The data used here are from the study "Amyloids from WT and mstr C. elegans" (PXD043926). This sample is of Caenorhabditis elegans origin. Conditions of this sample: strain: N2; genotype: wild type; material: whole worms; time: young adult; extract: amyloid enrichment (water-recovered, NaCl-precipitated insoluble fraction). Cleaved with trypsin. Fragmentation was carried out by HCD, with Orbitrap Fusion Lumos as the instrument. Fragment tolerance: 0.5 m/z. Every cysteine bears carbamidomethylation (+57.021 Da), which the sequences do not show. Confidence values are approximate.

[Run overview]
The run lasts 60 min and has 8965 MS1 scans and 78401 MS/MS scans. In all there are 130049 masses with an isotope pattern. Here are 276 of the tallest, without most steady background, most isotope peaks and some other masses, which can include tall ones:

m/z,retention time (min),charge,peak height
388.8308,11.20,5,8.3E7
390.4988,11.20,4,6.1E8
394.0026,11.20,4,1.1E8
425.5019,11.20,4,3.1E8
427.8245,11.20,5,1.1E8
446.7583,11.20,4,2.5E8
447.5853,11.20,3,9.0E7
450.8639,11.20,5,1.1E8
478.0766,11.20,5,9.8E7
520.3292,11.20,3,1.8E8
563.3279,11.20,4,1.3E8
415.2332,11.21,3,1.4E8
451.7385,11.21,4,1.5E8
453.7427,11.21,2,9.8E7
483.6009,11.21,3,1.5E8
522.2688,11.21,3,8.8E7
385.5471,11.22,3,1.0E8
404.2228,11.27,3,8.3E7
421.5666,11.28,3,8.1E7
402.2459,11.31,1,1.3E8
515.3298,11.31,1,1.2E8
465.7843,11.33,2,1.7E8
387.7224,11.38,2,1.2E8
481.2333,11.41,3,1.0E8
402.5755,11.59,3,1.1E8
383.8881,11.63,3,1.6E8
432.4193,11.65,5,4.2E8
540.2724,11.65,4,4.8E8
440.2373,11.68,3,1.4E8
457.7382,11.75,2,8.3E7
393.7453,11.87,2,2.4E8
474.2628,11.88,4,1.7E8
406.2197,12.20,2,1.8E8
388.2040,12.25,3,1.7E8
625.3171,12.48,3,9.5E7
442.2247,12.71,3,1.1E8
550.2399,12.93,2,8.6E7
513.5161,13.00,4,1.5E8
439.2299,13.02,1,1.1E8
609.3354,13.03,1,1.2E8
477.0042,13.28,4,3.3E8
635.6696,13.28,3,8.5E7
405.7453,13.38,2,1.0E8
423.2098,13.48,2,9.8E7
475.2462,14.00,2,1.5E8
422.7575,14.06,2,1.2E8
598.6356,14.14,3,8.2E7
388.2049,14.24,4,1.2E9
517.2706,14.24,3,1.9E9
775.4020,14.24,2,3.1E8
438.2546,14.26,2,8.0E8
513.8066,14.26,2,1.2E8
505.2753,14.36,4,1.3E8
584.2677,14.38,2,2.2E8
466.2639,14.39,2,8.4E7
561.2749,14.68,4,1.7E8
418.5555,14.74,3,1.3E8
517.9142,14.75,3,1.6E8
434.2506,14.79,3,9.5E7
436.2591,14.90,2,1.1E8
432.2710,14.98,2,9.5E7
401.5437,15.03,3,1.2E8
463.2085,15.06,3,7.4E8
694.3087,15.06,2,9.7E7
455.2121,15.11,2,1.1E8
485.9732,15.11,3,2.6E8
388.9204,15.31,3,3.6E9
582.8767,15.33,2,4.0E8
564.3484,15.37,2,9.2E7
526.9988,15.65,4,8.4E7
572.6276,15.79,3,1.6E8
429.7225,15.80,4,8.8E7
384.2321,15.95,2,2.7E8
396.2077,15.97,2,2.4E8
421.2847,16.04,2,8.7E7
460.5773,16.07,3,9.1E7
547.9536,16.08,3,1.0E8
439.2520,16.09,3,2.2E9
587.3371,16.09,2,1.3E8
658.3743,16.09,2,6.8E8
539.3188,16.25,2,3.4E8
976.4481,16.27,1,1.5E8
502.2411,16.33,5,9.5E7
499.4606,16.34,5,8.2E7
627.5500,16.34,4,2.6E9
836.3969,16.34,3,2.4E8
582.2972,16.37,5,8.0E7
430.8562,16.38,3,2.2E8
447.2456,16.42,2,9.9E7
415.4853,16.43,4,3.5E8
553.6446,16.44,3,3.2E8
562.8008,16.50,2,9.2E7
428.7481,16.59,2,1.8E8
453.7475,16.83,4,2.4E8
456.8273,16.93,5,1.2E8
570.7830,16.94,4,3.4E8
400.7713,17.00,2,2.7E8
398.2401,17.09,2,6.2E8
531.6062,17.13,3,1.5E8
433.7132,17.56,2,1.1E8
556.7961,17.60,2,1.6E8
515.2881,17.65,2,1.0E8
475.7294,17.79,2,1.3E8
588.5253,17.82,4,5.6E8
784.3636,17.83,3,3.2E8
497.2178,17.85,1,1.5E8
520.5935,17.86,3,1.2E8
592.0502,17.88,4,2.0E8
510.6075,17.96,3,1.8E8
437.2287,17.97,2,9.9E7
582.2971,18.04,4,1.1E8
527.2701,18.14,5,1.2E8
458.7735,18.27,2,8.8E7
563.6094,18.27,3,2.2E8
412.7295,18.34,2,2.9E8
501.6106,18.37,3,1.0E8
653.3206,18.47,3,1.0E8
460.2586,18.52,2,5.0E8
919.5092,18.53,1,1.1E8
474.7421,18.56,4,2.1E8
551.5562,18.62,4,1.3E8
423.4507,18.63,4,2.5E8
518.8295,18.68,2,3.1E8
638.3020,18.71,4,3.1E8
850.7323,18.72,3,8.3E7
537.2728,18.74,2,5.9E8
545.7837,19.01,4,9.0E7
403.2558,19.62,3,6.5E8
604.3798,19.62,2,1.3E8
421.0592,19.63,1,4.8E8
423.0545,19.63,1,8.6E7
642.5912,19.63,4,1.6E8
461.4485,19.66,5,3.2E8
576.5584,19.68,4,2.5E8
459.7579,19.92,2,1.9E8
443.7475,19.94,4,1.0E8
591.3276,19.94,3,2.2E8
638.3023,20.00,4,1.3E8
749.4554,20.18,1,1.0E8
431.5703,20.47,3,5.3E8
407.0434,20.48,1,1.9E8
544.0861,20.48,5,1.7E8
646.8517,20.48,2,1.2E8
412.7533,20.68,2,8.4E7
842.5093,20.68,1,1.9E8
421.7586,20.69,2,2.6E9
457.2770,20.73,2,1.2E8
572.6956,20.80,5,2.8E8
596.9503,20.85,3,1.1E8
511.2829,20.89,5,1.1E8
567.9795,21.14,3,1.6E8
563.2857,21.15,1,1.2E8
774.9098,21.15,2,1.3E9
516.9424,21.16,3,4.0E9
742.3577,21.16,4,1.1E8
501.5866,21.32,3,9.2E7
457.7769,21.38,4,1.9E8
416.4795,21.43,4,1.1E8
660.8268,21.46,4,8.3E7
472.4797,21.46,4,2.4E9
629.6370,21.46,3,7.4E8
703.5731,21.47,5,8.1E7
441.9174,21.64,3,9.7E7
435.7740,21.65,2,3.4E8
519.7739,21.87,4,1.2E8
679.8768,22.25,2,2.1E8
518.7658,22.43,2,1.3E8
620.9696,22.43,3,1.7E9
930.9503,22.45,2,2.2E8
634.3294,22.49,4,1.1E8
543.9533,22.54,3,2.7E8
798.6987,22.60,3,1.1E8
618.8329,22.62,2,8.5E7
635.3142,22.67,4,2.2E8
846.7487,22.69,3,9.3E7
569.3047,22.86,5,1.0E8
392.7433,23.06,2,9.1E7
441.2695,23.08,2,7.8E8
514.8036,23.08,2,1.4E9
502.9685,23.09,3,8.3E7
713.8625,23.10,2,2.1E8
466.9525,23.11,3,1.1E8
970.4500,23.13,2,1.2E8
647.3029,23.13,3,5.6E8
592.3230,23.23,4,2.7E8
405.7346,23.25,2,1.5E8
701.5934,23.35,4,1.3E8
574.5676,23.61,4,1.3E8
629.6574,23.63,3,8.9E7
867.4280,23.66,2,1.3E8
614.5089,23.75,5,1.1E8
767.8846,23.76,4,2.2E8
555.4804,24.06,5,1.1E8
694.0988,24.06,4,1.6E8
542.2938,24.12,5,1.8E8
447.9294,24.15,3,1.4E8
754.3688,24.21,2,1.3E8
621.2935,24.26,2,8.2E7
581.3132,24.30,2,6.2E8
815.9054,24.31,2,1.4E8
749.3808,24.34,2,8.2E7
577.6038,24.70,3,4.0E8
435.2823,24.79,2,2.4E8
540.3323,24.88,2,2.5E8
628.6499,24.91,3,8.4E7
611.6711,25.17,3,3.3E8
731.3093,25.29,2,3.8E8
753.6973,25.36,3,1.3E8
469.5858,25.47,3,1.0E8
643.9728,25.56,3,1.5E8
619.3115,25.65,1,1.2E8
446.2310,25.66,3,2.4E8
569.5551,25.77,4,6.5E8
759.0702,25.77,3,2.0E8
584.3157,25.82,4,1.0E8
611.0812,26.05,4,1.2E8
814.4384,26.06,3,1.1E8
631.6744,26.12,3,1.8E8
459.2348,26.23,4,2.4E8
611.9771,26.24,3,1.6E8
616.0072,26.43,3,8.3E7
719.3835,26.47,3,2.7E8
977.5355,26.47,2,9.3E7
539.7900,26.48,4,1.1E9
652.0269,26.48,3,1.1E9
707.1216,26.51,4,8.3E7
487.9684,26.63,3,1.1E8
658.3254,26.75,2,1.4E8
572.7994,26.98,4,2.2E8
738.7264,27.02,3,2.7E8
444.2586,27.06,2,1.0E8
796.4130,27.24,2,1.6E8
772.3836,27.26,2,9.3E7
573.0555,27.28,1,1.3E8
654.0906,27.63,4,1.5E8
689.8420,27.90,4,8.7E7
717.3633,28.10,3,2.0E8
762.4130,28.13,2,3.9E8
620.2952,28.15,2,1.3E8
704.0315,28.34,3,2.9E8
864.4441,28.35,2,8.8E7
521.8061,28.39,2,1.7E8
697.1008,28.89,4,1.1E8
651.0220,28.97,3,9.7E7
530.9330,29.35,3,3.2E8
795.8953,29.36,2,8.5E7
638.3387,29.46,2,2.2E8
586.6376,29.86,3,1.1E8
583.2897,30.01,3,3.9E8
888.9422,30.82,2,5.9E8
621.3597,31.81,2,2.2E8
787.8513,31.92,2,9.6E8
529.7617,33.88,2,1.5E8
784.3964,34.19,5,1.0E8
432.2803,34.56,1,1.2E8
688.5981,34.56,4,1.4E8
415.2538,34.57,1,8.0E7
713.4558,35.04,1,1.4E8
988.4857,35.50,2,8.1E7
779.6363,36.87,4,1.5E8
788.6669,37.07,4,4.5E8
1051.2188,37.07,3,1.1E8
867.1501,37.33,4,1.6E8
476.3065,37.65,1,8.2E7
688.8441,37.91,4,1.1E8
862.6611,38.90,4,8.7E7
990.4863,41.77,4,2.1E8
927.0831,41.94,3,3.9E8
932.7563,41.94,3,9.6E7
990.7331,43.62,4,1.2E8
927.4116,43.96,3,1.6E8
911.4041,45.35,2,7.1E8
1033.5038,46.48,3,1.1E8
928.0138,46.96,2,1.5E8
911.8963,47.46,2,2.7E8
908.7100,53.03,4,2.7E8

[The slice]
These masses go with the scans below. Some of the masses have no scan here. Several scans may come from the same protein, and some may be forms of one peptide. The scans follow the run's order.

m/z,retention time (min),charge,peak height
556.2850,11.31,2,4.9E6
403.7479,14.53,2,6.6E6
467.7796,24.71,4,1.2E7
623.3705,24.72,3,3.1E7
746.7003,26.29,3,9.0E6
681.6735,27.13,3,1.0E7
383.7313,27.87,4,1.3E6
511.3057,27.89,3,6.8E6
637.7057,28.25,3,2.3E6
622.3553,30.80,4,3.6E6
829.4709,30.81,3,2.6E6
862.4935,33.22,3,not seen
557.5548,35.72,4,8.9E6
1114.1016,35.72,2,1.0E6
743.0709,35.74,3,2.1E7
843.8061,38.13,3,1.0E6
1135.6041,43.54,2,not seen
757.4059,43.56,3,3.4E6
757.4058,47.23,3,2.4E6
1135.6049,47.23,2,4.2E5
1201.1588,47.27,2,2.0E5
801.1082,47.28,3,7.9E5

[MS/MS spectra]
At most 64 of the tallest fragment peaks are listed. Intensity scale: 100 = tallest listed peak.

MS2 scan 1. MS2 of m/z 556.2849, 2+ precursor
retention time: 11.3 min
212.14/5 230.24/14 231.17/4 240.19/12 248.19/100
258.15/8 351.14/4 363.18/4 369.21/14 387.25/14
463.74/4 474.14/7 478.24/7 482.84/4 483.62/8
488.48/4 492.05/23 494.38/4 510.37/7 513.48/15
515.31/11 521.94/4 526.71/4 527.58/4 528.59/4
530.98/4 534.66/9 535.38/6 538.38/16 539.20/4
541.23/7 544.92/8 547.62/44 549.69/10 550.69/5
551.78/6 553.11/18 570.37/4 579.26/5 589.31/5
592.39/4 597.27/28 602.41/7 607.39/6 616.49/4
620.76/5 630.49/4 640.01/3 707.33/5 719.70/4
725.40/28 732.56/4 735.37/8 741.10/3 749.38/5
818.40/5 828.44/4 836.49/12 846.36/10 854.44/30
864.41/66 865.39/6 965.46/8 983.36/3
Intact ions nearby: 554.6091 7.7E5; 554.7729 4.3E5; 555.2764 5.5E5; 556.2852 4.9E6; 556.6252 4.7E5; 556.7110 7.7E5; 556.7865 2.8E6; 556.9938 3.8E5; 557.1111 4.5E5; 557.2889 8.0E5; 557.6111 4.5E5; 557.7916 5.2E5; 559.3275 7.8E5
Best match: (ac)-SKEKSFDTK
Confidence in the match: 99%
Also possible: none in contention
Source protein: ADP/ATP translocase (ant-1.1, O45865)
Fragment ions: 230.24 a2 or y2-H2O, 240.19 b2-H2O, 248.19 y2, 258.15 b2, 363.18 y3, 369.21 b3-H2O, 387.25 b3, 492.05 y8^2, 510.37 y4, 515.31 b4, 547.62 precursor-H2O^2, 579.26 y5-H2O, 597.27 y5, 602.41 b5, 707.33 y6-H2O, 725.40 y6, 749.38 b6, 836.49 y7-H2O or a7, 846.36 b7-H2O, 854.44 y7, 864.41 b7, 865.39 b7 13C, 965.46 b8

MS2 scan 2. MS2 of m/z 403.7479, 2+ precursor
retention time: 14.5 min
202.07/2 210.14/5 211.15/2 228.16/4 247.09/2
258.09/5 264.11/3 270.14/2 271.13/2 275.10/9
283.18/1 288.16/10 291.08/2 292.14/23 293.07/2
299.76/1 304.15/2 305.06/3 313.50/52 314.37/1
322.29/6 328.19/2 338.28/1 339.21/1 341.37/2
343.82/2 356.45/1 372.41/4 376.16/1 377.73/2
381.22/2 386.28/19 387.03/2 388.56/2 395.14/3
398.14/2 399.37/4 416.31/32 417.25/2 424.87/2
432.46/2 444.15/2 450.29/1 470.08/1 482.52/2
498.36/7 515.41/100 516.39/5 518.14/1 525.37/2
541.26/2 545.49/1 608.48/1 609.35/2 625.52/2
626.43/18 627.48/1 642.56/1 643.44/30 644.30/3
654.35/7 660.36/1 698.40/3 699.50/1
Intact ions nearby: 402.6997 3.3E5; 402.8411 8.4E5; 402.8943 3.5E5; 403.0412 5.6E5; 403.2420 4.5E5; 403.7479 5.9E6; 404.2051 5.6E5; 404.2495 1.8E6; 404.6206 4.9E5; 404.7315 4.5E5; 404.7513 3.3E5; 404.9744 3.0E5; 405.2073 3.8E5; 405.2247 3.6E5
Best match: unknown

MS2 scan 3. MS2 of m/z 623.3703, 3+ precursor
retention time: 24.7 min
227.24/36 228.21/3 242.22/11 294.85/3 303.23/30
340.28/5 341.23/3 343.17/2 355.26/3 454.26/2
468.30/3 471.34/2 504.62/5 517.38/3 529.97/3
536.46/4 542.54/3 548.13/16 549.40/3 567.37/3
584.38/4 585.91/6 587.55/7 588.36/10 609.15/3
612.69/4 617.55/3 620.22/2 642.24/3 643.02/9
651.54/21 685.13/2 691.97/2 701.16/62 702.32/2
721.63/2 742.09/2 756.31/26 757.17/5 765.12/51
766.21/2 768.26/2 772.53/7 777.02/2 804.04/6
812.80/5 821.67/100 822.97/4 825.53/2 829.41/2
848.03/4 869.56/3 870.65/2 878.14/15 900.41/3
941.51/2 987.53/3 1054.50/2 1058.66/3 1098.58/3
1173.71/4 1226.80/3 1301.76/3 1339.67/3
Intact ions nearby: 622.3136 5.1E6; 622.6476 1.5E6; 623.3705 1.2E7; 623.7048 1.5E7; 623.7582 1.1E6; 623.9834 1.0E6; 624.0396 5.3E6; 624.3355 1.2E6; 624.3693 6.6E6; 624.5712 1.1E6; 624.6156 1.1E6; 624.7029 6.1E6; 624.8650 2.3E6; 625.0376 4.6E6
Best match: LLLQVQDASKAIAVDKR
Confidence in the match: 99%
Also possible: none in contention
Source protein: ADP/ATP translocase (ant-1.1, O45865)
Fragment ions: 227.24 b2, 303.23 y2, 340.28 b3, 468.30 b4, 517.38 y4, 529.97 y10^2, 548.13 y15^3, 567.37 b5, 584.38 b11^2, 587.55 y11^2, 588.36 y5, 651.54 y12^2, 701.16 y13^2, 756.31 y14-H2O^2 or y14-NH3^2, 765.12 y14^2, 772.53 y7, 821.67 y15^2, 878.14 y16^2, 987.53 y9, 1058.66 y10, 1173.71 y11, 1301.76 y12

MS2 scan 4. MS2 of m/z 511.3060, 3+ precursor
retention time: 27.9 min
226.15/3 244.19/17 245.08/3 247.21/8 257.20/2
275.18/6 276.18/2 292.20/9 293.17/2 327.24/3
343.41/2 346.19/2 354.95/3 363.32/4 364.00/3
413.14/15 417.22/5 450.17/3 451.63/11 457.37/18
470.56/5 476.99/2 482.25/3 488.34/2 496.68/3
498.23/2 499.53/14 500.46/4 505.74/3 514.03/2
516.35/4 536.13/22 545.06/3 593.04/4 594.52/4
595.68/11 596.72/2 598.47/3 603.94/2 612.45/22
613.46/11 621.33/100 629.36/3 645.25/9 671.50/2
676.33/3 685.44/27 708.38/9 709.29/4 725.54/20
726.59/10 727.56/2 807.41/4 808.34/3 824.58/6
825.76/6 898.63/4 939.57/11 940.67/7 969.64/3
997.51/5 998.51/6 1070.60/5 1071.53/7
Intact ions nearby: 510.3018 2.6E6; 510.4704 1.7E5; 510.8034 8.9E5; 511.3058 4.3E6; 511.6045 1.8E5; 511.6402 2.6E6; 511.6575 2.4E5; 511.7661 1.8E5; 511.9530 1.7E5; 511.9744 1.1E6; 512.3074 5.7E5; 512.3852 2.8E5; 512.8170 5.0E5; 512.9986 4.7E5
Best match: YKGIMDVLIRVPK
Confidence in the match: 99%
Also possible: none in contention
Source protein: ADP/ATP translocase (ant-1.1, O45865)
Fragment ions: 226.15 y2-H2O, 244.19 y2, 275.18 b2-NH3, 292.20 b2, 343.41 y3, 363.32 y6^2, 413.14 y7^2, 470.56 y8^2, 499.53 y4, 500.46 y4 13C, 536.13 y9^2, 595.68 b10^2, 612.45 y5, 613.46 y5 13C, 621.33 y11^2, 645.25 b11^2, 708.38 b6, 709.29 b6 13C, 725.54 y6, 726.59 y6 13C, 807.41 b7, 808.34 b7 13C, 824.58 y7, 939.57 y8, 940.67 y8 13C, 1070.60 y9

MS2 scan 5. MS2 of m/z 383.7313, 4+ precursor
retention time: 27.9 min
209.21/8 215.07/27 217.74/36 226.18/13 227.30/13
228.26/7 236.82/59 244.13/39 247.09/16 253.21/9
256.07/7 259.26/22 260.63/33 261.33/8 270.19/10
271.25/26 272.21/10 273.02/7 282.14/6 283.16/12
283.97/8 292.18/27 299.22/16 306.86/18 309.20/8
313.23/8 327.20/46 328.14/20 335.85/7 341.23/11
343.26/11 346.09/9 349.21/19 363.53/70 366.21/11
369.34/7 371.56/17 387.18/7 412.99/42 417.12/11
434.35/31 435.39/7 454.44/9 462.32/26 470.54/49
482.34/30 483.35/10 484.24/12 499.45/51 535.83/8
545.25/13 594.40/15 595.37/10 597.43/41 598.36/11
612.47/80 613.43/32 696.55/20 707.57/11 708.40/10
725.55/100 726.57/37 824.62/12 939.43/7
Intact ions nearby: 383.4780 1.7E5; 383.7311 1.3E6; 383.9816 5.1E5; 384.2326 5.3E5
The same neutral mass as scan 4, at another charge and at about the same time. Recurring here: that scan's y4, y5, y6, y6^2, y7, y7^2, y8^2 and y9^2.
Best match: YKGIMDVLIRVPK
Confidence in the match: 99%
Also possible: none in contention
Source protein: ADP/ATP translocase (ant-1.1, O45865)
Fragment ions: 226.18 y2-H2O, 244.13 y2, 292.18 b2, 306.86 y5^2, 343.26 y3, 349.21 b3, 363.53 y6^2, 412.99 y7^2, 462.32 b4, 470.54 y8^2, 482.34 y4-NH3, 483.35 y4-NH3 13C, 499.45 y4, 535.83 y9^2, 594.40 y5-H2O, 612.47 y5, 613.43 y5 13C, 725.55 y6, 726.57 y6 13C, 824.62 y7

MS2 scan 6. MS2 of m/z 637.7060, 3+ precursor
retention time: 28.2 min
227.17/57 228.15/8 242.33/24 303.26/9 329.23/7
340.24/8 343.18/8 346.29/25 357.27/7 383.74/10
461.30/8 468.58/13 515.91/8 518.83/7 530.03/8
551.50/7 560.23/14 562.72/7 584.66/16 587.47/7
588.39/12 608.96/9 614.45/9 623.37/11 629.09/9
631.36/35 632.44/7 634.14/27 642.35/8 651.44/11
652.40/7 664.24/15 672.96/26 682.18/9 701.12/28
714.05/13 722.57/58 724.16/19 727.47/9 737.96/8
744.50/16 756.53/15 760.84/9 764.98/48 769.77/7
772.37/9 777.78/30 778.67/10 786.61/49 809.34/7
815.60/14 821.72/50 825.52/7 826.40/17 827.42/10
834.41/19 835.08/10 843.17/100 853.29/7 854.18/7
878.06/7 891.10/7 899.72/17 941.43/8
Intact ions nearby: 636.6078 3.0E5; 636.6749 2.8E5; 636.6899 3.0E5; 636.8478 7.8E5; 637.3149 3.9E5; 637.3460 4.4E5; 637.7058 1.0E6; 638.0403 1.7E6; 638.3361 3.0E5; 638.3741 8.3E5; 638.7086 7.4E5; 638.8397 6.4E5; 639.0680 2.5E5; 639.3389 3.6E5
Compared with scan 3, the neutral mass is about 43.01 Da heavier. Recurring here: scan 3's b2, b3 and b11^2. Moved by the same mass, divided by the ion's charge: scan 3's y2 to 346.29, y4 to 560.23, y5 to 631.36, y7 to 815.60, y10^2 to 551.50.
Best match: LLLQVQDASKAIAVDK(carb)R
Confidence in the match: 80%
Also possible: none in contention
Source protein: ADP/ATP translocase (ant-1.1, O45865), if the peptide is right
Fragment ions: 227.17 b2, 329.23 y2-NH3, 340.24 b3, 346.29 y2, 461.30 y3, 515.91 y9^2, 551.50 y10^2, 560.23 y4, 584.66 b11^2, 608.96 y11^2, 614.45 y5-NH3, 631.36 y5, 632.44 y5 13C, 672.96 y12^2, 722.57 y13^2, 727.47 y6-NH3, 744.50 y6, 786.61 y14^2, 815.60 y7, 843.17 y15^2, 899.72 y16^2

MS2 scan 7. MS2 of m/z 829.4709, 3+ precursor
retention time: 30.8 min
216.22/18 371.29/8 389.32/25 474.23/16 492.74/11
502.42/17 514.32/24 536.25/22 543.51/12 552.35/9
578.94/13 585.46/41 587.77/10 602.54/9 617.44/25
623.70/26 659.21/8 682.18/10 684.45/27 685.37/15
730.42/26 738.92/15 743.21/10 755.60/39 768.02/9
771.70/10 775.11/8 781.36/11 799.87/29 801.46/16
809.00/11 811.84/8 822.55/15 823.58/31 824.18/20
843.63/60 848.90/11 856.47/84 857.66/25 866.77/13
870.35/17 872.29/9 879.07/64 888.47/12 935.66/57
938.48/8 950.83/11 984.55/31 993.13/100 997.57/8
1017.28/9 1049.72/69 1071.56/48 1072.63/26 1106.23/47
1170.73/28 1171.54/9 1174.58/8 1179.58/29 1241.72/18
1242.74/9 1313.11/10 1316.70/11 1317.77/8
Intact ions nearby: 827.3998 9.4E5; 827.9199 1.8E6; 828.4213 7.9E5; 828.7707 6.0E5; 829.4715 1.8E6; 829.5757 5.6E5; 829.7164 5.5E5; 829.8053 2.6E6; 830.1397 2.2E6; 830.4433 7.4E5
Best match: KFLIDLASGGTAAAVSKTAVAPIER
Confidence in the match: 99%
Also possible: none in contention
Source protein: ADP/ATP translocase (ant-1.1, O45865)
Fragment ions: 371.29 b3-H2O, 389.32 b3, 502.42 b4, 514.32 y4, 552.35 b11^2, 578.94 b12-H2O^2, 585.46 y5, 587.77 b12^2, 617.44 b5, 623.70 b13^2, 659.21 b14^2, 684.45 y6, 685.37 y6 13C, 730.42 b6, 743.21 y15^2 or b16-H2O^2, 755.60 y7, 771.70 y16^2 or b24^3, 799.87 y17^2, 801.46 b7, 823.58 precursor-H2O^3, 843.63 y18^2, 856.47 y8, 857.66 y8 13C, 866.77 b18^2, 879.07 y19^2, 888.47 b8, 935.66 y20^2, 984.55 y9, 993.13 y21^2, 1049.72 y22^2, 1071.56 y10, 1072.63 y10 13C, 1106.23 y23^2, 1170.73 y11, 1171.54 y11 13C, 1174.58 b12, 1179.58 y24^2, 1241.72 y12, 1242.74 y12 13C, 1316.70 b14, 1317.77 b14 13C

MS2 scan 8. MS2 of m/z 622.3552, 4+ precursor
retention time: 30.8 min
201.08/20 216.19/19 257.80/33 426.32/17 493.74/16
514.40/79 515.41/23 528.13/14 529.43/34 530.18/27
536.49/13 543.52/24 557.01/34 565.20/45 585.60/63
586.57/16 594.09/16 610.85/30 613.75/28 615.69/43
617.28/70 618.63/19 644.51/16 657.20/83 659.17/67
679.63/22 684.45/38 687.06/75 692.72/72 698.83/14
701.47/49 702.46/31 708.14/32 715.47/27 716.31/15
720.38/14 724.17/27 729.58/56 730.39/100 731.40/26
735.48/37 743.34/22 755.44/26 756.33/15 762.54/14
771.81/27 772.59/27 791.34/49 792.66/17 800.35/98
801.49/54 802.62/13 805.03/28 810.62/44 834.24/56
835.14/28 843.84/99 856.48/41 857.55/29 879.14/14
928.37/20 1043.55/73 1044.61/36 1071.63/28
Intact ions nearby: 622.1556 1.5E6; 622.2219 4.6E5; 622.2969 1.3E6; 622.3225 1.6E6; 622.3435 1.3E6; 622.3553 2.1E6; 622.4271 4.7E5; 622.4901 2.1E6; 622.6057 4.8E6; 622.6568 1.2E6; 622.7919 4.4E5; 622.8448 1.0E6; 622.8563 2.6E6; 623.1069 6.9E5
The same neutral mass as scan 7, at another charge and at about the same time. Recurring here: that scan's y4, y6, y7, y8, y10, y17^2, y18^2 and y19^2.
Best match: KFLIDLASGGTAAAVSKTAVAPIER
Confidence in the match: 99%
Also possible: none in contention
Source protein: ADP/ATP translocase (ant-1.1, O45865)
Fragment ions: 257.80 y4^2, 514.40 y4, 515.41 y4 13C, 536.49 y10^2, 617.28 b5, 657.20 y13^2, 659.17 b14^2, 684.45 y6, 692.72 y14^2, 730.39 b6, 731.40 b6 13C, 755.44 y7, 756.33 y7 13C, 762.54 y16-H2O^2, 771.81 y16^2 or b24^3, 800.35 y17^2, 843.84 y18^2, 856.48 y8, 879.14 y19^2, 1071.63 y10

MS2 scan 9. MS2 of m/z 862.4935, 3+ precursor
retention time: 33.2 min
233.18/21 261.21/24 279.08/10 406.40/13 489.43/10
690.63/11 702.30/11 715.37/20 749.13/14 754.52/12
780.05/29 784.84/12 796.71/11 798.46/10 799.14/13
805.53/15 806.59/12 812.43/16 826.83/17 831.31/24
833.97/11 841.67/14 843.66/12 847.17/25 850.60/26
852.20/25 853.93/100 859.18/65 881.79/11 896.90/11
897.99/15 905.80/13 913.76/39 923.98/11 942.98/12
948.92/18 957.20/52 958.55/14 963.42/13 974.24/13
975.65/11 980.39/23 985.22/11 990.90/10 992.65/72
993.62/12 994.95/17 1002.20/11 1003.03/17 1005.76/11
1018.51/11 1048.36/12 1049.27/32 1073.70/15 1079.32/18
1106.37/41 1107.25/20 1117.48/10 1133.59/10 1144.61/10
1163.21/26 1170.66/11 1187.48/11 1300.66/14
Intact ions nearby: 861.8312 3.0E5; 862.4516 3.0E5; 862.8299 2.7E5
Best match: FLIDLASGGTAAAVSKTAVAPIERVK
Confidence in the match: 90%
Also possible: none in contention
Source protein: ADP/ATP translocase (ant-1.1, O45865)
Fragment ions: 233.18 a2, 261.21 b2, 489.43 b4, 812.43 y7, 913.76 y19^2, 957.20 y20^2, 975.65 b10, 992.65 y21^2, 1049.27 y22^2, 1106.37 y23^2, 1117.48 b12, 1163.21 y24^2, 1170.66 b24^2 or b13-H2O

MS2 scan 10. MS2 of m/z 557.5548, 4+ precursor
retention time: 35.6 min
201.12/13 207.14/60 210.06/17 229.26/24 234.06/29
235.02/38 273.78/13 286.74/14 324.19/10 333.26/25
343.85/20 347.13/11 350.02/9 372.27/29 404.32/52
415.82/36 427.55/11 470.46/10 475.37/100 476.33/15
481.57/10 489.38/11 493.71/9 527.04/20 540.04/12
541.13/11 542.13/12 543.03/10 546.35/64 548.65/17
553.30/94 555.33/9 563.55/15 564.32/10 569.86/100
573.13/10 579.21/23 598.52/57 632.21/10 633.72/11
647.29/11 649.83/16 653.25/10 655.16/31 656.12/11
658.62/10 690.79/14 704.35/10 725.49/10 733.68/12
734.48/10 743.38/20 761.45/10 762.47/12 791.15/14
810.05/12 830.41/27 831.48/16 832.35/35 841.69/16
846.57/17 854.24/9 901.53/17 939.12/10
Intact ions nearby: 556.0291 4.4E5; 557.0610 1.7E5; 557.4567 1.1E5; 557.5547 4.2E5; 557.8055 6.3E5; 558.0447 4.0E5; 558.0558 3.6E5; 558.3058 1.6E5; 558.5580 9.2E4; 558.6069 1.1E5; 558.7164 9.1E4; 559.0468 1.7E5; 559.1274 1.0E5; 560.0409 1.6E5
Best match: SFDTKKFLIDLASGGTAAAVSK
Confidence in the match: 99%
Also possible: none in contention
Source protein: ADP/ATP translocase (ant-1.1, O45865)
Fragment ions: 207.14 a2, 234.06 y2, 235.02 b2, 333.26 y3, 350.02 b3, 404.32 y4, 475.37 y5, 476.33 y5 13C, 546.35 y6, 553.30 precursor-H2O^4, 579.21 b5, 598.52 b10^2, 647.29 y7, 655.16 b11^2, 704.35 y8, 743.38 y9-H2O, 761.45 y9, 762.47 b14^2, 791.15 b15^2, 830.41 y10-H2O, 831.48 y10-H2O 13C, 841.69 b16^2

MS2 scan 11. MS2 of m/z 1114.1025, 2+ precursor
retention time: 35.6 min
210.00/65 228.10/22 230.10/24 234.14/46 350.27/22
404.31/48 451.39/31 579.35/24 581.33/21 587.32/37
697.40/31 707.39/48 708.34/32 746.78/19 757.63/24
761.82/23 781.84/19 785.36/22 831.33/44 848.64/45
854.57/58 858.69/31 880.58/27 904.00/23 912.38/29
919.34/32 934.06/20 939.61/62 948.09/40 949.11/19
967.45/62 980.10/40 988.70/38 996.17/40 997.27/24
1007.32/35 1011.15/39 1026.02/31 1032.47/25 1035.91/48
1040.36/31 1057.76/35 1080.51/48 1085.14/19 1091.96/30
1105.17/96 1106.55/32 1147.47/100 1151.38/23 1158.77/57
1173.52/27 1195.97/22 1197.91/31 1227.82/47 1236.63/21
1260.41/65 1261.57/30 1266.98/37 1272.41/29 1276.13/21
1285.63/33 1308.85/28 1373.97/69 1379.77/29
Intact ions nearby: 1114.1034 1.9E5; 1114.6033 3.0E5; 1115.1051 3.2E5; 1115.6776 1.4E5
The same neutral mass as scan 10, in a different charge state and at about the same time. The peaks in common include that scan's b3, b5, y2 and y4.
Best match: SFDTKKFLIDLASGGTAAAVSK
Confidence in the match: 99%
Also possible: none in contention
Source protein: ADP/ATP translocase (ant-1.1, O45865)
Fragment ions: 234.14 y2, 350.27 b3, 404.31 y4, 451.39 b4 or y11-H2O^2, 579.35 b5, 707.39 b6, 848.64 y10, 854.57 b7, 919.34 y11, 939.61 y19^2 or a8, 967.45 b8, 1032.47 y12, 1080.51 b9, 1105.17 precursor-H2O^2, 1147.47 y13, 1260.41 y14, 1261.57 y14 13C, 1308.85 b11, 1373.97 y15, 1379.77 b12

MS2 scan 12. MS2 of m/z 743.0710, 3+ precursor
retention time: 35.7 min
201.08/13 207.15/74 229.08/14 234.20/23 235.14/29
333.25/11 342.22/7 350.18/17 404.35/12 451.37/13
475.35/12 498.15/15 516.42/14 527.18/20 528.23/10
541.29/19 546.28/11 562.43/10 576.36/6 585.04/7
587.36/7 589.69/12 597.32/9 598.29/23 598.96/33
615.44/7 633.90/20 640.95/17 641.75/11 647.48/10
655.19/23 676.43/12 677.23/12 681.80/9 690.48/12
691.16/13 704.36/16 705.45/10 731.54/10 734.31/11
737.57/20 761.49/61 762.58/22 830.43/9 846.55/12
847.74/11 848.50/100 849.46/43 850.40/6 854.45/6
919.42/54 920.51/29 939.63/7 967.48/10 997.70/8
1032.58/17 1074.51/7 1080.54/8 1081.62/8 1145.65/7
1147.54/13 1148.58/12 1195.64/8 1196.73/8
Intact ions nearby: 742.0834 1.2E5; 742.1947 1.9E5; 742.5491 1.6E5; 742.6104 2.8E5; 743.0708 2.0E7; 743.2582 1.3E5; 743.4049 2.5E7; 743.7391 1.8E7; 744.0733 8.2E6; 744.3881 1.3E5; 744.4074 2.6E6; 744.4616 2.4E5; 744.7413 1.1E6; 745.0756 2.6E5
The same neutral mass as scan 11, in a different charge state and at about the same time. Shared peaks include that scan's b8, b9, y2, y4, y10, y11, y12 and y13.
Best match: SFDTKKFLIDLASGGTAAAVSK
Confidence in the match: 99%
Also possible: none in contention
Source protein: ADP/ATP translocase (ant-1.1, O45865)
Fragment ions: 207.15 a2, 234.20 y2, 235.14 b2, 333.25 y3, 350.18 b3, 404.35 y4, 475.35 y5, 541.29 b9^2, 546.28 y6, 585.04 b17^3, 598.29 b10^2, 647.48 y7, 655.19 b11^2, 690.48 b12^2, 704.36 y8, 761.49 y9, 830.43 y10-H2O, 848.50 y10, 849.46 y10 13C, 854.45 b7, 919.42 y11, 920.51 y11 13C, 967.48 b8, 1032.58 y12, 1080.54 b9, 1147.54 y13, 1195.64 b10

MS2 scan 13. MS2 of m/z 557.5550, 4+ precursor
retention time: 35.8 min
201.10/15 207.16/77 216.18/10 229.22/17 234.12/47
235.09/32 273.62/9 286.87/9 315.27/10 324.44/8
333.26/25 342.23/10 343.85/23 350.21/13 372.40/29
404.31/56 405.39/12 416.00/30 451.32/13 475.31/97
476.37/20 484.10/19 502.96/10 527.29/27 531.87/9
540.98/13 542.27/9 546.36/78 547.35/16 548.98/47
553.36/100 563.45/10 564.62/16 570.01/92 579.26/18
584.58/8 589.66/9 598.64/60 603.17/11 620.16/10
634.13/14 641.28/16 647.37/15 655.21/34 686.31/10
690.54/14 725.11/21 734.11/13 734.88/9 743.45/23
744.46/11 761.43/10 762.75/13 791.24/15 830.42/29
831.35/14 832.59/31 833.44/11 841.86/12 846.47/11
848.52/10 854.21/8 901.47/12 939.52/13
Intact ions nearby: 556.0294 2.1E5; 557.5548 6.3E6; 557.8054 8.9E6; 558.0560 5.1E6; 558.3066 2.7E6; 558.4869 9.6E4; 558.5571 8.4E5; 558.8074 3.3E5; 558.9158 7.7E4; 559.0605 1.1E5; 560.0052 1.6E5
The same neutral mass as scan 12, in a different charge state and at about the same time. Shared peaks include that scan's y2, y3, y4, y5, y6, y7, y9 and y10.
Best match: SFDTKKFLIDLASGGTAAAVSK
Confidence in the match: 99%
Also possible: none in contention
Source protein: ADP/ATP translocase (ant-1.1, O45865)
Fragment ions: 207.16 a2, 216.18 y2-H2O, 234.12 y2, 315.27 y3-H2O, 333.26 y3, 350.21 b3, 404.31 y4, 405.39 y4 13C, 451.32 b4 or y11-H2O^2, 475.31 y5, 476.37 y5 13C, 540.98 b9^2, 546.36 y6, 547.35 y6 13C, 553.36 precursor-H2O^4, 579.26 b5, 598.64 b10^2, 647.37 y7, 655.21 b11^2, 690.54 b12^2, 725.11 b13-H2O^2, 734.11 b13^2, 743.45 y9-H2O, 761.43 y9, 791.24 b15^2, 830.42 y10-H2O, 831.35 y10-H2O 13C, 832.59 b16-H2O^2, 848.52 y10

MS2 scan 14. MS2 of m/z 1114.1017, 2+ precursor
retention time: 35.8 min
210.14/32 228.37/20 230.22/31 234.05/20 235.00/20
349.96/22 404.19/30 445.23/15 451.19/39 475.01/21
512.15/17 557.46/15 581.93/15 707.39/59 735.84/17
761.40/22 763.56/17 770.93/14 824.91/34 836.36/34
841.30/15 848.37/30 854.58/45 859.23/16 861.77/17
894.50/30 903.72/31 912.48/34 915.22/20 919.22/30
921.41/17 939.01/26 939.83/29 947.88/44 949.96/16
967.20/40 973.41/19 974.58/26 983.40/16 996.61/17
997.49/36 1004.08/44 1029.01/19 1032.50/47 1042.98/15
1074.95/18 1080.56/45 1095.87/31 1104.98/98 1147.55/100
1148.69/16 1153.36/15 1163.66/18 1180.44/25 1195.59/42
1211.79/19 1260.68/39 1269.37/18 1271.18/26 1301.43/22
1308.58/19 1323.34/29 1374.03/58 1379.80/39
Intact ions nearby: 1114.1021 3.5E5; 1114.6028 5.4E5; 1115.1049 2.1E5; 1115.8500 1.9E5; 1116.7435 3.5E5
The same neutral mass as scan 10, in a different charge state and at about the same time. Recurring here: that scan's b3, y2, y4 and y9.
Best match: SFDTKKFLIDLASGGTAAAVSK
Confidence in the match: 99%
Also possible: none in contention
Source protein: ADP/ATP translocase (ant-1.1, O45865)
Fragment ions: 234.05 y2, 349.96 b3, 404.19 y4, 451.19 b4, 707.39 b6, 761.40 y9, 824.91 y17^2, 836.36 b7-H2O, 848.37 y10, 854.58 b7, 912.48 b18^2, 997.49 y20^2 or b20^2, 1032.50 y12, 1080.56 b9, 1104.98 precursor-H2O^2, 1147.55 y13, 1148.69 y13 13C, 1195.59 b10, 1260.68 y14, 1308.58 b11, 1379.80 b12

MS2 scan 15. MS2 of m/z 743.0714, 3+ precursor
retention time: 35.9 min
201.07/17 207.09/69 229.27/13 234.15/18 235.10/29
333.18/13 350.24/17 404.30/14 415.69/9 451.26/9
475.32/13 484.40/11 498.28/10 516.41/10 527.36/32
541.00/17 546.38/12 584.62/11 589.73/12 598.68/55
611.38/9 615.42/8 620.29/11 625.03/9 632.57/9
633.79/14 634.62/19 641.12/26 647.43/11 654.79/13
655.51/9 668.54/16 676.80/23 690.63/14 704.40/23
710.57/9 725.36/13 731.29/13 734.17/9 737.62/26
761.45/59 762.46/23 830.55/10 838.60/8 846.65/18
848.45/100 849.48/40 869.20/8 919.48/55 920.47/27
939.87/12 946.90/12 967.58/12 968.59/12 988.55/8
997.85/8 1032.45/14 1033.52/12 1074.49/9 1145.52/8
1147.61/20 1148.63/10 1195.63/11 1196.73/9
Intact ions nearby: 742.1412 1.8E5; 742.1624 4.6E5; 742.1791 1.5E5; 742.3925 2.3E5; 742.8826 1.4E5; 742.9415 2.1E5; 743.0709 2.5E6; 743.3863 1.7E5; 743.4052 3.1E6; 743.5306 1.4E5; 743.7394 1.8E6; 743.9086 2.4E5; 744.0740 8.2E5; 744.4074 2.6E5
Same precursor as scan 12 and at about the same time. The peaks in common include scan 12's y5, y6, y7, y8, y9, y10, y11 and y13.
Best match: SFDTKKFLIDLASGGTAAAVSK
Confidence in the match: 99%
Also possible: none in contention
Source protein: ADP/ATP translocase (ant-1.1, O45865)
Fragment ions: 207.09 a2, 234.15 y2, 235.10 b2, 333.18 y3, 350.24 b3, 404.30 y4, 451.26 b4 or y11-H2O^2, 475.32 y5, 484.40 b8^2, 541.00 b9^2, 546.38 y6, 598.68 b10^2, 647.43 y7, 654.79 b11^2, 690.63 b12^2, 704.40 y8, 734.17 b13^2, 761.45 y9, 848.45 y10, 849.48 y10 13C, 919.48 y11, 920.47 y11 13C, 967.58 b8, 1147.61 y13, 1148.63 y13 13C, 1195.63 b10, 1196.73 b10 13C

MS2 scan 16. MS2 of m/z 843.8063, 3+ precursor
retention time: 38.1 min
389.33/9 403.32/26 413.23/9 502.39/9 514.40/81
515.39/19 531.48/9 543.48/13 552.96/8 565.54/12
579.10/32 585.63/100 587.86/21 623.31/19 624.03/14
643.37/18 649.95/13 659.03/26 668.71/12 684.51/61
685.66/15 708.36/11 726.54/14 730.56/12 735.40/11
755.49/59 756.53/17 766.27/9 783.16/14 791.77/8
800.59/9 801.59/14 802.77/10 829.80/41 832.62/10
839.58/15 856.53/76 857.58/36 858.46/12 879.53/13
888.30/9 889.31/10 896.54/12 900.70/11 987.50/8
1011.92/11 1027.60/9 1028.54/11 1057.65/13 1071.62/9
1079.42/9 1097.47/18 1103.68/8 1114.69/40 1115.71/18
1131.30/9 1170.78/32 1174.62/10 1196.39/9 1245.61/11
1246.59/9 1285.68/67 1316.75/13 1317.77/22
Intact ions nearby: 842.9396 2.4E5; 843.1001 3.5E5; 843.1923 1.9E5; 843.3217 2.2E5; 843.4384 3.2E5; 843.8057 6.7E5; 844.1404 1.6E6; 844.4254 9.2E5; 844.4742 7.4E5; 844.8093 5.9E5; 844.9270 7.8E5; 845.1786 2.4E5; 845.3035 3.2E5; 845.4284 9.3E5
Compared with scan 8, this peptide measures about 43.01 Da heavier. The peaks in common include that scan's b6, b14^2, y4, y6, y7 and y8. Shifted by that mass, divided by the ion's charge: scan 8's y10 to 1114.69, y19^2 to 900.70.
Best match: KFLIDLASGGTAAAVSK(carb)TAVAPIER
Confidence in the match: 90%
Also possible: none in contention
Source protein: ADP/ATP translocase (ant-1.1, O45865)
Fragment ions: 389.33 b3, 502.39 b4, 514.40 y4, 515.39 y4 13C, 579.10 b12-H2O^2, 587.86 b12^2, 649.95 b14-H2O^2, 659.03 b14^2, 684.51 y6, 685.66 y6 13C, 730.56 b6, 755.49 y7, 756.53 y7 13C, 801.59 b7, 839.58 y8-NH3, 856.53 y8, 857.58 y8 13C, 888.30 b18^2, 900.70 y19^2, 1027.60 y9, 1103.68 b11, 1114.69 y10, 1115.71 y10 13C, 1316.75 b14

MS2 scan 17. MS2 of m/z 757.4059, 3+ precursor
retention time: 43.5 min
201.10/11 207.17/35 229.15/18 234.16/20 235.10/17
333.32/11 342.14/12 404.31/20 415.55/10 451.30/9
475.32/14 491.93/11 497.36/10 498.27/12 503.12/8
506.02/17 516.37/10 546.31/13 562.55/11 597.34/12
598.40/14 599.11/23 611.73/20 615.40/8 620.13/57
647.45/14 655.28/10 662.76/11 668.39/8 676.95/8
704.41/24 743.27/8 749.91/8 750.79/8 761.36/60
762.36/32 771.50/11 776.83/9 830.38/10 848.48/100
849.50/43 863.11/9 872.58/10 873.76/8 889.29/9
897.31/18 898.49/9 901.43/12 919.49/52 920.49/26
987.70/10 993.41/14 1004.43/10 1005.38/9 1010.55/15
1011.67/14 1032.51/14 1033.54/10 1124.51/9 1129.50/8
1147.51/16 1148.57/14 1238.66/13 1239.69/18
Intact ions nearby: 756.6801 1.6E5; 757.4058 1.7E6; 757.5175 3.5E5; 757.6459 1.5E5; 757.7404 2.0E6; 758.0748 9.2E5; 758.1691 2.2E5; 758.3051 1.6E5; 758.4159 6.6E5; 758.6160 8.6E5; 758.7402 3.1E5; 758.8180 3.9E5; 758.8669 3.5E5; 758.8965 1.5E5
Relative to scan 15, this peptide measures about 43.00 Da heavier. Shared peaks include scan 15's y5, y6, y7, y8, y9, y10, y11 and y13. Moved by the same mass, divided by the ion's charge: that scan's b8 to 1010.55, b8^2 to 506.02, b9^2 to 562.55, b10 to 1238.66, b10^2 to 620.13.
Best match: SFDTKK(carb)FLIDLASGGTAAAVSK
Confidence in the match: 55%
Also possible: SFDTK(carb)KFLIDLASGGTAAAVSK 35%
Source protein: ADP/ATP translocase (ant-1.1, O45865)
Fragment ions (first sequence): 207.17 a2, 234.16 y2, 333.32 y3, 404.31 y4, 475.32 y5, 506.02 b8^2, 546.31 y6, 562.55 b9^2, 620.13 b10^2, 647.45 y7, 704.41 y8, 761.36 y9, 762.36 y9 13C, 848.48 y10, 849.50 y10 13C, 863.11 b16^2, 919.49 y11, 920.49 y11 13C, 1010.55 b8, 1032.51 y12, 1033.54 y12 13C, 1129.50 y13-H2O, 1147.51 y13, 1148.57 y13 13C, 1238.66 b10

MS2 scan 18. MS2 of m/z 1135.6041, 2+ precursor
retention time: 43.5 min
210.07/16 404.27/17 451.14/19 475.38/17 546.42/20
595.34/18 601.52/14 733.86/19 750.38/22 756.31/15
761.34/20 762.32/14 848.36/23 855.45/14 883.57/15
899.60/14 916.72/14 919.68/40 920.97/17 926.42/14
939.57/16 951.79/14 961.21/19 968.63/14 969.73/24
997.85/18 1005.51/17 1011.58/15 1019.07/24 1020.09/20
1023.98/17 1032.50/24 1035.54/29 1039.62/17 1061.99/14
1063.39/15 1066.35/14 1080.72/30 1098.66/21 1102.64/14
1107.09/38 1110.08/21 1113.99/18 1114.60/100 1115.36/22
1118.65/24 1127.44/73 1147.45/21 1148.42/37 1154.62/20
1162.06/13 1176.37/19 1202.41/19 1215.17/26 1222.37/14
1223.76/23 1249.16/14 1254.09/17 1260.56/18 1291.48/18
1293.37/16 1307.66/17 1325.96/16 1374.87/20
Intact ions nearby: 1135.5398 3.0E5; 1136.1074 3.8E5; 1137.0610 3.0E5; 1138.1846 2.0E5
Against scan 15, the neutral mass is about 43.00 Da heavier. The peaks in common include that scan's y4, y5, y6, y9, y10, y11 and y13.
Best match: SFDTKK(carb)FLIDLASGGTAAAVSK
Confidence in the match: 70%
Also possible: SFDTK(carb)KFLIDLASGGTAAAVSK 15%
Source protein: ADP/ATP translocase (ant-1.1, O45865)
Fragment ions (first sequence): 404.27 y4, 451.14 b4, 475.38 y5, 546.42 y6, 750.38 b6, 761.34 y9, 848.36 y10, 919.68 y11, 961.21 y19^2, 1032.50 y12, 1127.44 precursor-NH3^2, 1147.45 y13, 1260.56 y14

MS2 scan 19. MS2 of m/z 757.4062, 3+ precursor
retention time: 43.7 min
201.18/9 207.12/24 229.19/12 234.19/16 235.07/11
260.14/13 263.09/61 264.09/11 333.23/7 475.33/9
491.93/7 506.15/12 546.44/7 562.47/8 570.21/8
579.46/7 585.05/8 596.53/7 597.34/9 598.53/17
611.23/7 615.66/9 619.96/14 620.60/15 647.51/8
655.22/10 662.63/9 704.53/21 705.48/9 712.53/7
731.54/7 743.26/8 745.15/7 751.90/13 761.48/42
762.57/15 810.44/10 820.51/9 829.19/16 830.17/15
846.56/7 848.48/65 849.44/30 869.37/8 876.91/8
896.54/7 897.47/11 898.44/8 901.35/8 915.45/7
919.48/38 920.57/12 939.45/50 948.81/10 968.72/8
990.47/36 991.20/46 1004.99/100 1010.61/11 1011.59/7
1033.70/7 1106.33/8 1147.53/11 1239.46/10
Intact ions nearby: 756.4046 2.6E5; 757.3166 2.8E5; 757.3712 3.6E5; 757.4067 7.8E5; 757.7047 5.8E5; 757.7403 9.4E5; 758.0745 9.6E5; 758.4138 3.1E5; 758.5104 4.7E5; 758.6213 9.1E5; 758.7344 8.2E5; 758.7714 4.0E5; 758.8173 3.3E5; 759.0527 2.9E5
Compared with scan 15, the neutral mass is about 43.00 Da heavier. The peaks in common include that scan's y5, y6, y7, y8, y9, y10, y11 and y13. Moved by the same mass, divided by the ion's charge: scan 15's b8 to 1010.61, b9^2 to 562.47, b10^2 to 619.96.
Best match: SFDTKK(carb)FLIDLASGGTAAAVSK
Confidence in the match: 60%
Also possible: SFDTK(carb)KFLIDLASGGTAAAVSK 30%
Source protein: ADP/ATP translocase (ant-1.1, O45865)
Fragment ions (first sequence): 207.12 a2, 234.19 y2, 333.23 y3, 475.33 y5, 546.44 y6, 562.47 b9^2, 579.46 b5, 619.96 b10^2, 647.51 y7, 704.53 y8, 705.48 y8 13C, 761.48 y9, 762.57 y9 13C, 846.56 y17^2, 848.48 y10, 849.44 y10 13C, 897.47 b7, 919.48 y11, 920.57 y11 13C, 1010.61 b8, 1011.59 b8 13C, 1147.53 y13

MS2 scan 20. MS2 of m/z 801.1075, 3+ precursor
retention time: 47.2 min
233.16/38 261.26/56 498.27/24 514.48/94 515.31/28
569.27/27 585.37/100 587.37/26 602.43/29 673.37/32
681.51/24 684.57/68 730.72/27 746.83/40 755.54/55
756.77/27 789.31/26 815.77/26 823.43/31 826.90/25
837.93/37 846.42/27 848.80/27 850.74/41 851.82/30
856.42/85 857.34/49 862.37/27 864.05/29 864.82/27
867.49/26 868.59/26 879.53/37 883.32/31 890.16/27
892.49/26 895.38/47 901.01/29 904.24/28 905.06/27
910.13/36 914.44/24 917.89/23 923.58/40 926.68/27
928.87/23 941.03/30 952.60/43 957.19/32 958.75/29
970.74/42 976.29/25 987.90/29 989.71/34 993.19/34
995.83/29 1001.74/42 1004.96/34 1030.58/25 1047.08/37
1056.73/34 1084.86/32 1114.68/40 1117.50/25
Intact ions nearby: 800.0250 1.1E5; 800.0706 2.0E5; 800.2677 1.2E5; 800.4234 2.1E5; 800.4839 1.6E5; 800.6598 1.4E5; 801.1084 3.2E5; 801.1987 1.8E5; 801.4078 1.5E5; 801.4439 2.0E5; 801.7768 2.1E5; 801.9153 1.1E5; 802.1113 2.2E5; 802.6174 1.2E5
Compared with scan 16, the neutral mass is about 128.10 Da lighter. Recurring here: that scan's y4, y6, y7 and y10. Moved by the same mass: scan 16's b3 to 261.26 (b2 here), b6 to 602.43 (b5 here), b7 to 673.37 (b6 here).
Best match: FLIDLASGGTAAAVSK(carb)TAVAPIER
Confidence in the match: 90%
Also possible: none in contention
Source protein: ADP/ATP translocase (ant-1.1, O45865)
Fragment ions: 233.16 a2, 261.26 b2, 514.48 y4, 515.31 y4 13C, 585.37 y5, 602.43 b5, 673.37 b6, 684.57 y6, 755.54 y7, 957.19 y20^2, 993.19 b21^2, 1114.68 y10

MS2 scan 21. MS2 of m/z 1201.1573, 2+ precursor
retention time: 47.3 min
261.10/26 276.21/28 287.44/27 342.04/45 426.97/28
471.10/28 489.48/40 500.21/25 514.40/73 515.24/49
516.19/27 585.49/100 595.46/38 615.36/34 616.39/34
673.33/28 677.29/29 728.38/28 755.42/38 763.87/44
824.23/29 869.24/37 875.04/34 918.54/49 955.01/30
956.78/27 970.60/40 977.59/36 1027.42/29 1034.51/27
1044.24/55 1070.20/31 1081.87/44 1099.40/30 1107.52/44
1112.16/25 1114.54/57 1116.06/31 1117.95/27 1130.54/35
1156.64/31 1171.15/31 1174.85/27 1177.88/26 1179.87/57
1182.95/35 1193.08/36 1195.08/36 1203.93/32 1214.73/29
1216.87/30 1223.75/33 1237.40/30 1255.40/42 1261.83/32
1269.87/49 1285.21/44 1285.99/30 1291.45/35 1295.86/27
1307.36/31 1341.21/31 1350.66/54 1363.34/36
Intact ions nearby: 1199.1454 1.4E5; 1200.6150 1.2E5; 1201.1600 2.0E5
Best match: FLIDLASGGTAAAVSK(carb)TAVAPIER
Confidence in the match: 35%
Also possible: none in contention
Source protein: ADP/ATP translocase (ant-1.1, O45865), if the peptide is right
Fragment ions: 261.10 b2, 489.48 b4, 514.40 y4, 585.49 y5, 673.33 b6, 755.42 y7, 824.23 b17^2, 1027.42 y9, 1114.54 y10

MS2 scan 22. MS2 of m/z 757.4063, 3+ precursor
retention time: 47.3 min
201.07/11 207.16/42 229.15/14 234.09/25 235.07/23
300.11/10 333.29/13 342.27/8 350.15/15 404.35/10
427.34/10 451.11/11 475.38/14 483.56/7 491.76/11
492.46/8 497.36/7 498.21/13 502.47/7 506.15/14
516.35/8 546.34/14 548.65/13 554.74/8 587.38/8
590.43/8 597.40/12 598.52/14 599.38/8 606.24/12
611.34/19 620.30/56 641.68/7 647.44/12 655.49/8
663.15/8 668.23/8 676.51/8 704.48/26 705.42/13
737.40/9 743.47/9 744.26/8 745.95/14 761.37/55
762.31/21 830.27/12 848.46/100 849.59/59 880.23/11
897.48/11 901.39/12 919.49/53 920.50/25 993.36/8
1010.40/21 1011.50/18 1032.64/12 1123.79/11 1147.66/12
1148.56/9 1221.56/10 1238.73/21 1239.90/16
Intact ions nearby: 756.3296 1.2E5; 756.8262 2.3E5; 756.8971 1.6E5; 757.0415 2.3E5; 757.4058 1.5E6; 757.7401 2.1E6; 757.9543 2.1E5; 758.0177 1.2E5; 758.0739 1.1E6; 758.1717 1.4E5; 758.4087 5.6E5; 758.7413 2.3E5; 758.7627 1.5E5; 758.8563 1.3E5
Compared with scan 15, this peptide measures about 43.00 Da heavier. The peaks in common include scan 15's y5, y6, y7, y8, y9, y10, y11 and y13. Shifted by that mass, divided by the ion's charge: that scan's b10 to 1238.73, b10^2 to 620.30, b11^2 to 676.51.
Best match: SFDTK(carb)KFLIDLASGGTAAAVSK
Confidence in the match: 50%
Also possible: SFDTKK(carb)FLIDLASGGTAAAVSK 35%
Source protein: ADP/ATP translocase (ant-1.1, O45865)
Fragment ions (first sequence): 207.16 a2, 234.09 y2, 333.29 y3, 350.15 b3, 404.35 y4, 451.11 b4, 475.38 y5, 546.34 y6, 620.30 b10^2, 647.44 y7, 676.51 b11^2, 704.48 y8, 705.42 y8 13C, 743.47 y9-H2O, 761.37 y9, 762.31 y9 13C, 848.46 y10, 849.59 y10 13C, 897.48 b7, 919.49 y11, 920.50 y11 13C, 1032.64 y12, 1123.79 b9, 1147.66 y13, 1148.56 y13 13C, 1221.56 b10-NH3, 1238.73 b10, 1239.90 b10 13C

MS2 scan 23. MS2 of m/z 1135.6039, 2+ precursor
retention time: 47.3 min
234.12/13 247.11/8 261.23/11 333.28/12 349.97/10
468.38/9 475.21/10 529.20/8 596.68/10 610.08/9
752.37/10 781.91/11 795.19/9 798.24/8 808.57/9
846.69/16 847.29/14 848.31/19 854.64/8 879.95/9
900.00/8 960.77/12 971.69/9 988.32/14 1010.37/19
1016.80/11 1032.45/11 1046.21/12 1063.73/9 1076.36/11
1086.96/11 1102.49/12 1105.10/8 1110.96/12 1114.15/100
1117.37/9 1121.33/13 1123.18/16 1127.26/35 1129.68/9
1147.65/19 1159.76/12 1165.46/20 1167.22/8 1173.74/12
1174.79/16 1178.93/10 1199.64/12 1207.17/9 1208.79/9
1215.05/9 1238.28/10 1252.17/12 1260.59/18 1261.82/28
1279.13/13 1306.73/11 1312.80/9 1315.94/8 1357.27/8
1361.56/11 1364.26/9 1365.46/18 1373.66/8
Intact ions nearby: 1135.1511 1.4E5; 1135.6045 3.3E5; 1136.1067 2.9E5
Best match: SFDTKK(carb)FLIDLASGGTAAAVSK
Confidence in the match: 25%
Also possible: SFDTK(carb)KFLIDLASGGTAAAVSK 15%
Source protein: ADP/ATP translocase (ant-1.1, O45865), if the peptide is right
Fragment ions (first sequence): 234.12 y2, 333.28 y3, 349.97 b3, 475.21 y5, 529.20 y6-NH3, 846.69 y17^2, 848.31 y10, 1010.37 b8, 1032.45 y12, 1147.65 y13, 1260.59 y14, 1373.66 y15

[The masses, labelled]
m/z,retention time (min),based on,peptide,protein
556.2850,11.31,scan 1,(ac)-SKEKSFDTK,ant-1.1
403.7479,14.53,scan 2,not assigned,-
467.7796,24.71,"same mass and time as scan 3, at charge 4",LLLQVQDASKAIAVDKR,ant-1.1
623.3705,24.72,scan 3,LLLQVQDASKAIAVDKR,ant-1.1
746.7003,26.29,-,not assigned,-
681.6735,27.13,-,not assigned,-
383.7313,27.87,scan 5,YKGIMDVLIRVPK,ant-1.1
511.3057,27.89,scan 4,YKGIMDVLIRVPK,ant-1.1
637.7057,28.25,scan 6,LLLQVQDASKAIAVDK(carb)R (uncertain),"ant-1.1, if the peptide is right"
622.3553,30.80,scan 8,KFLIDLASGGTAAAVSKTAVAPIER,ant-1.1
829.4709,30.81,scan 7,KFLIDLASGGTAAAVSKTAVAPIER,ant-1.1
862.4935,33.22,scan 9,FLIDLASGGTAAAVSKTAVAPIERVK,ant-1.1
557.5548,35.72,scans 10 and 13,SFDTKKFLIDLASGGTAAAVSK,ant-1.1
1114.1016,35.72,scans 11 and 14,SFDTKKFLIDLASGGTAAAVSK,ant-1.1
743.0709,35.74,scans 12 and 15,SFDTKKFLIDLASGGTAAAVSK,ant-1.1
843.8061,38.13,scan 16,KFLIDLASGGTAAAVSK(carb)TAVAPIER,ant-1.1
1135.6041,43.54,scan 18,SFDTKK(carb)FLIDLASGGTAAAVSK (site uncertain),ant-1.1
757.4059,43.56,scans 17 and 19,SFDTKK(carb)FLIDLASGGTAAAVSK (site uncertain),ant-1.1
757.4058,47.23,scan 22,SFDTK(carb)KFLIDLASGGTAAAVSK (site uncertain),ant-1.1
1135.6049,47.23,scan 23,SFDTKK(carb)FLIDLASGGTAAAVSK (only a guess),"ant-1.1, if the peptide is right"
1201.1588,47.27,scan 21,FLIDLASGGTAAAVSK(carb)TAVAPIER (only a guess),"ant-1.1, if the peptide is right"
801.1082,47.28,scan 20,FLIDLASGGTAAAVSK(carb)TAVAPIER,ant-1.1

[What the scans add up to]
- Scans 1, 3, 4, 5, 7, 8, 9, 10, 11, 12, 13, 14, 15, 16, 17, 18, 19, 20 and 22: 7 peptides of ADP/ATP translocase (ant-1.1, O45865). These scans cover residues 2-67 of its 300 residues. Scans 6, 21 and 23 may belong here too.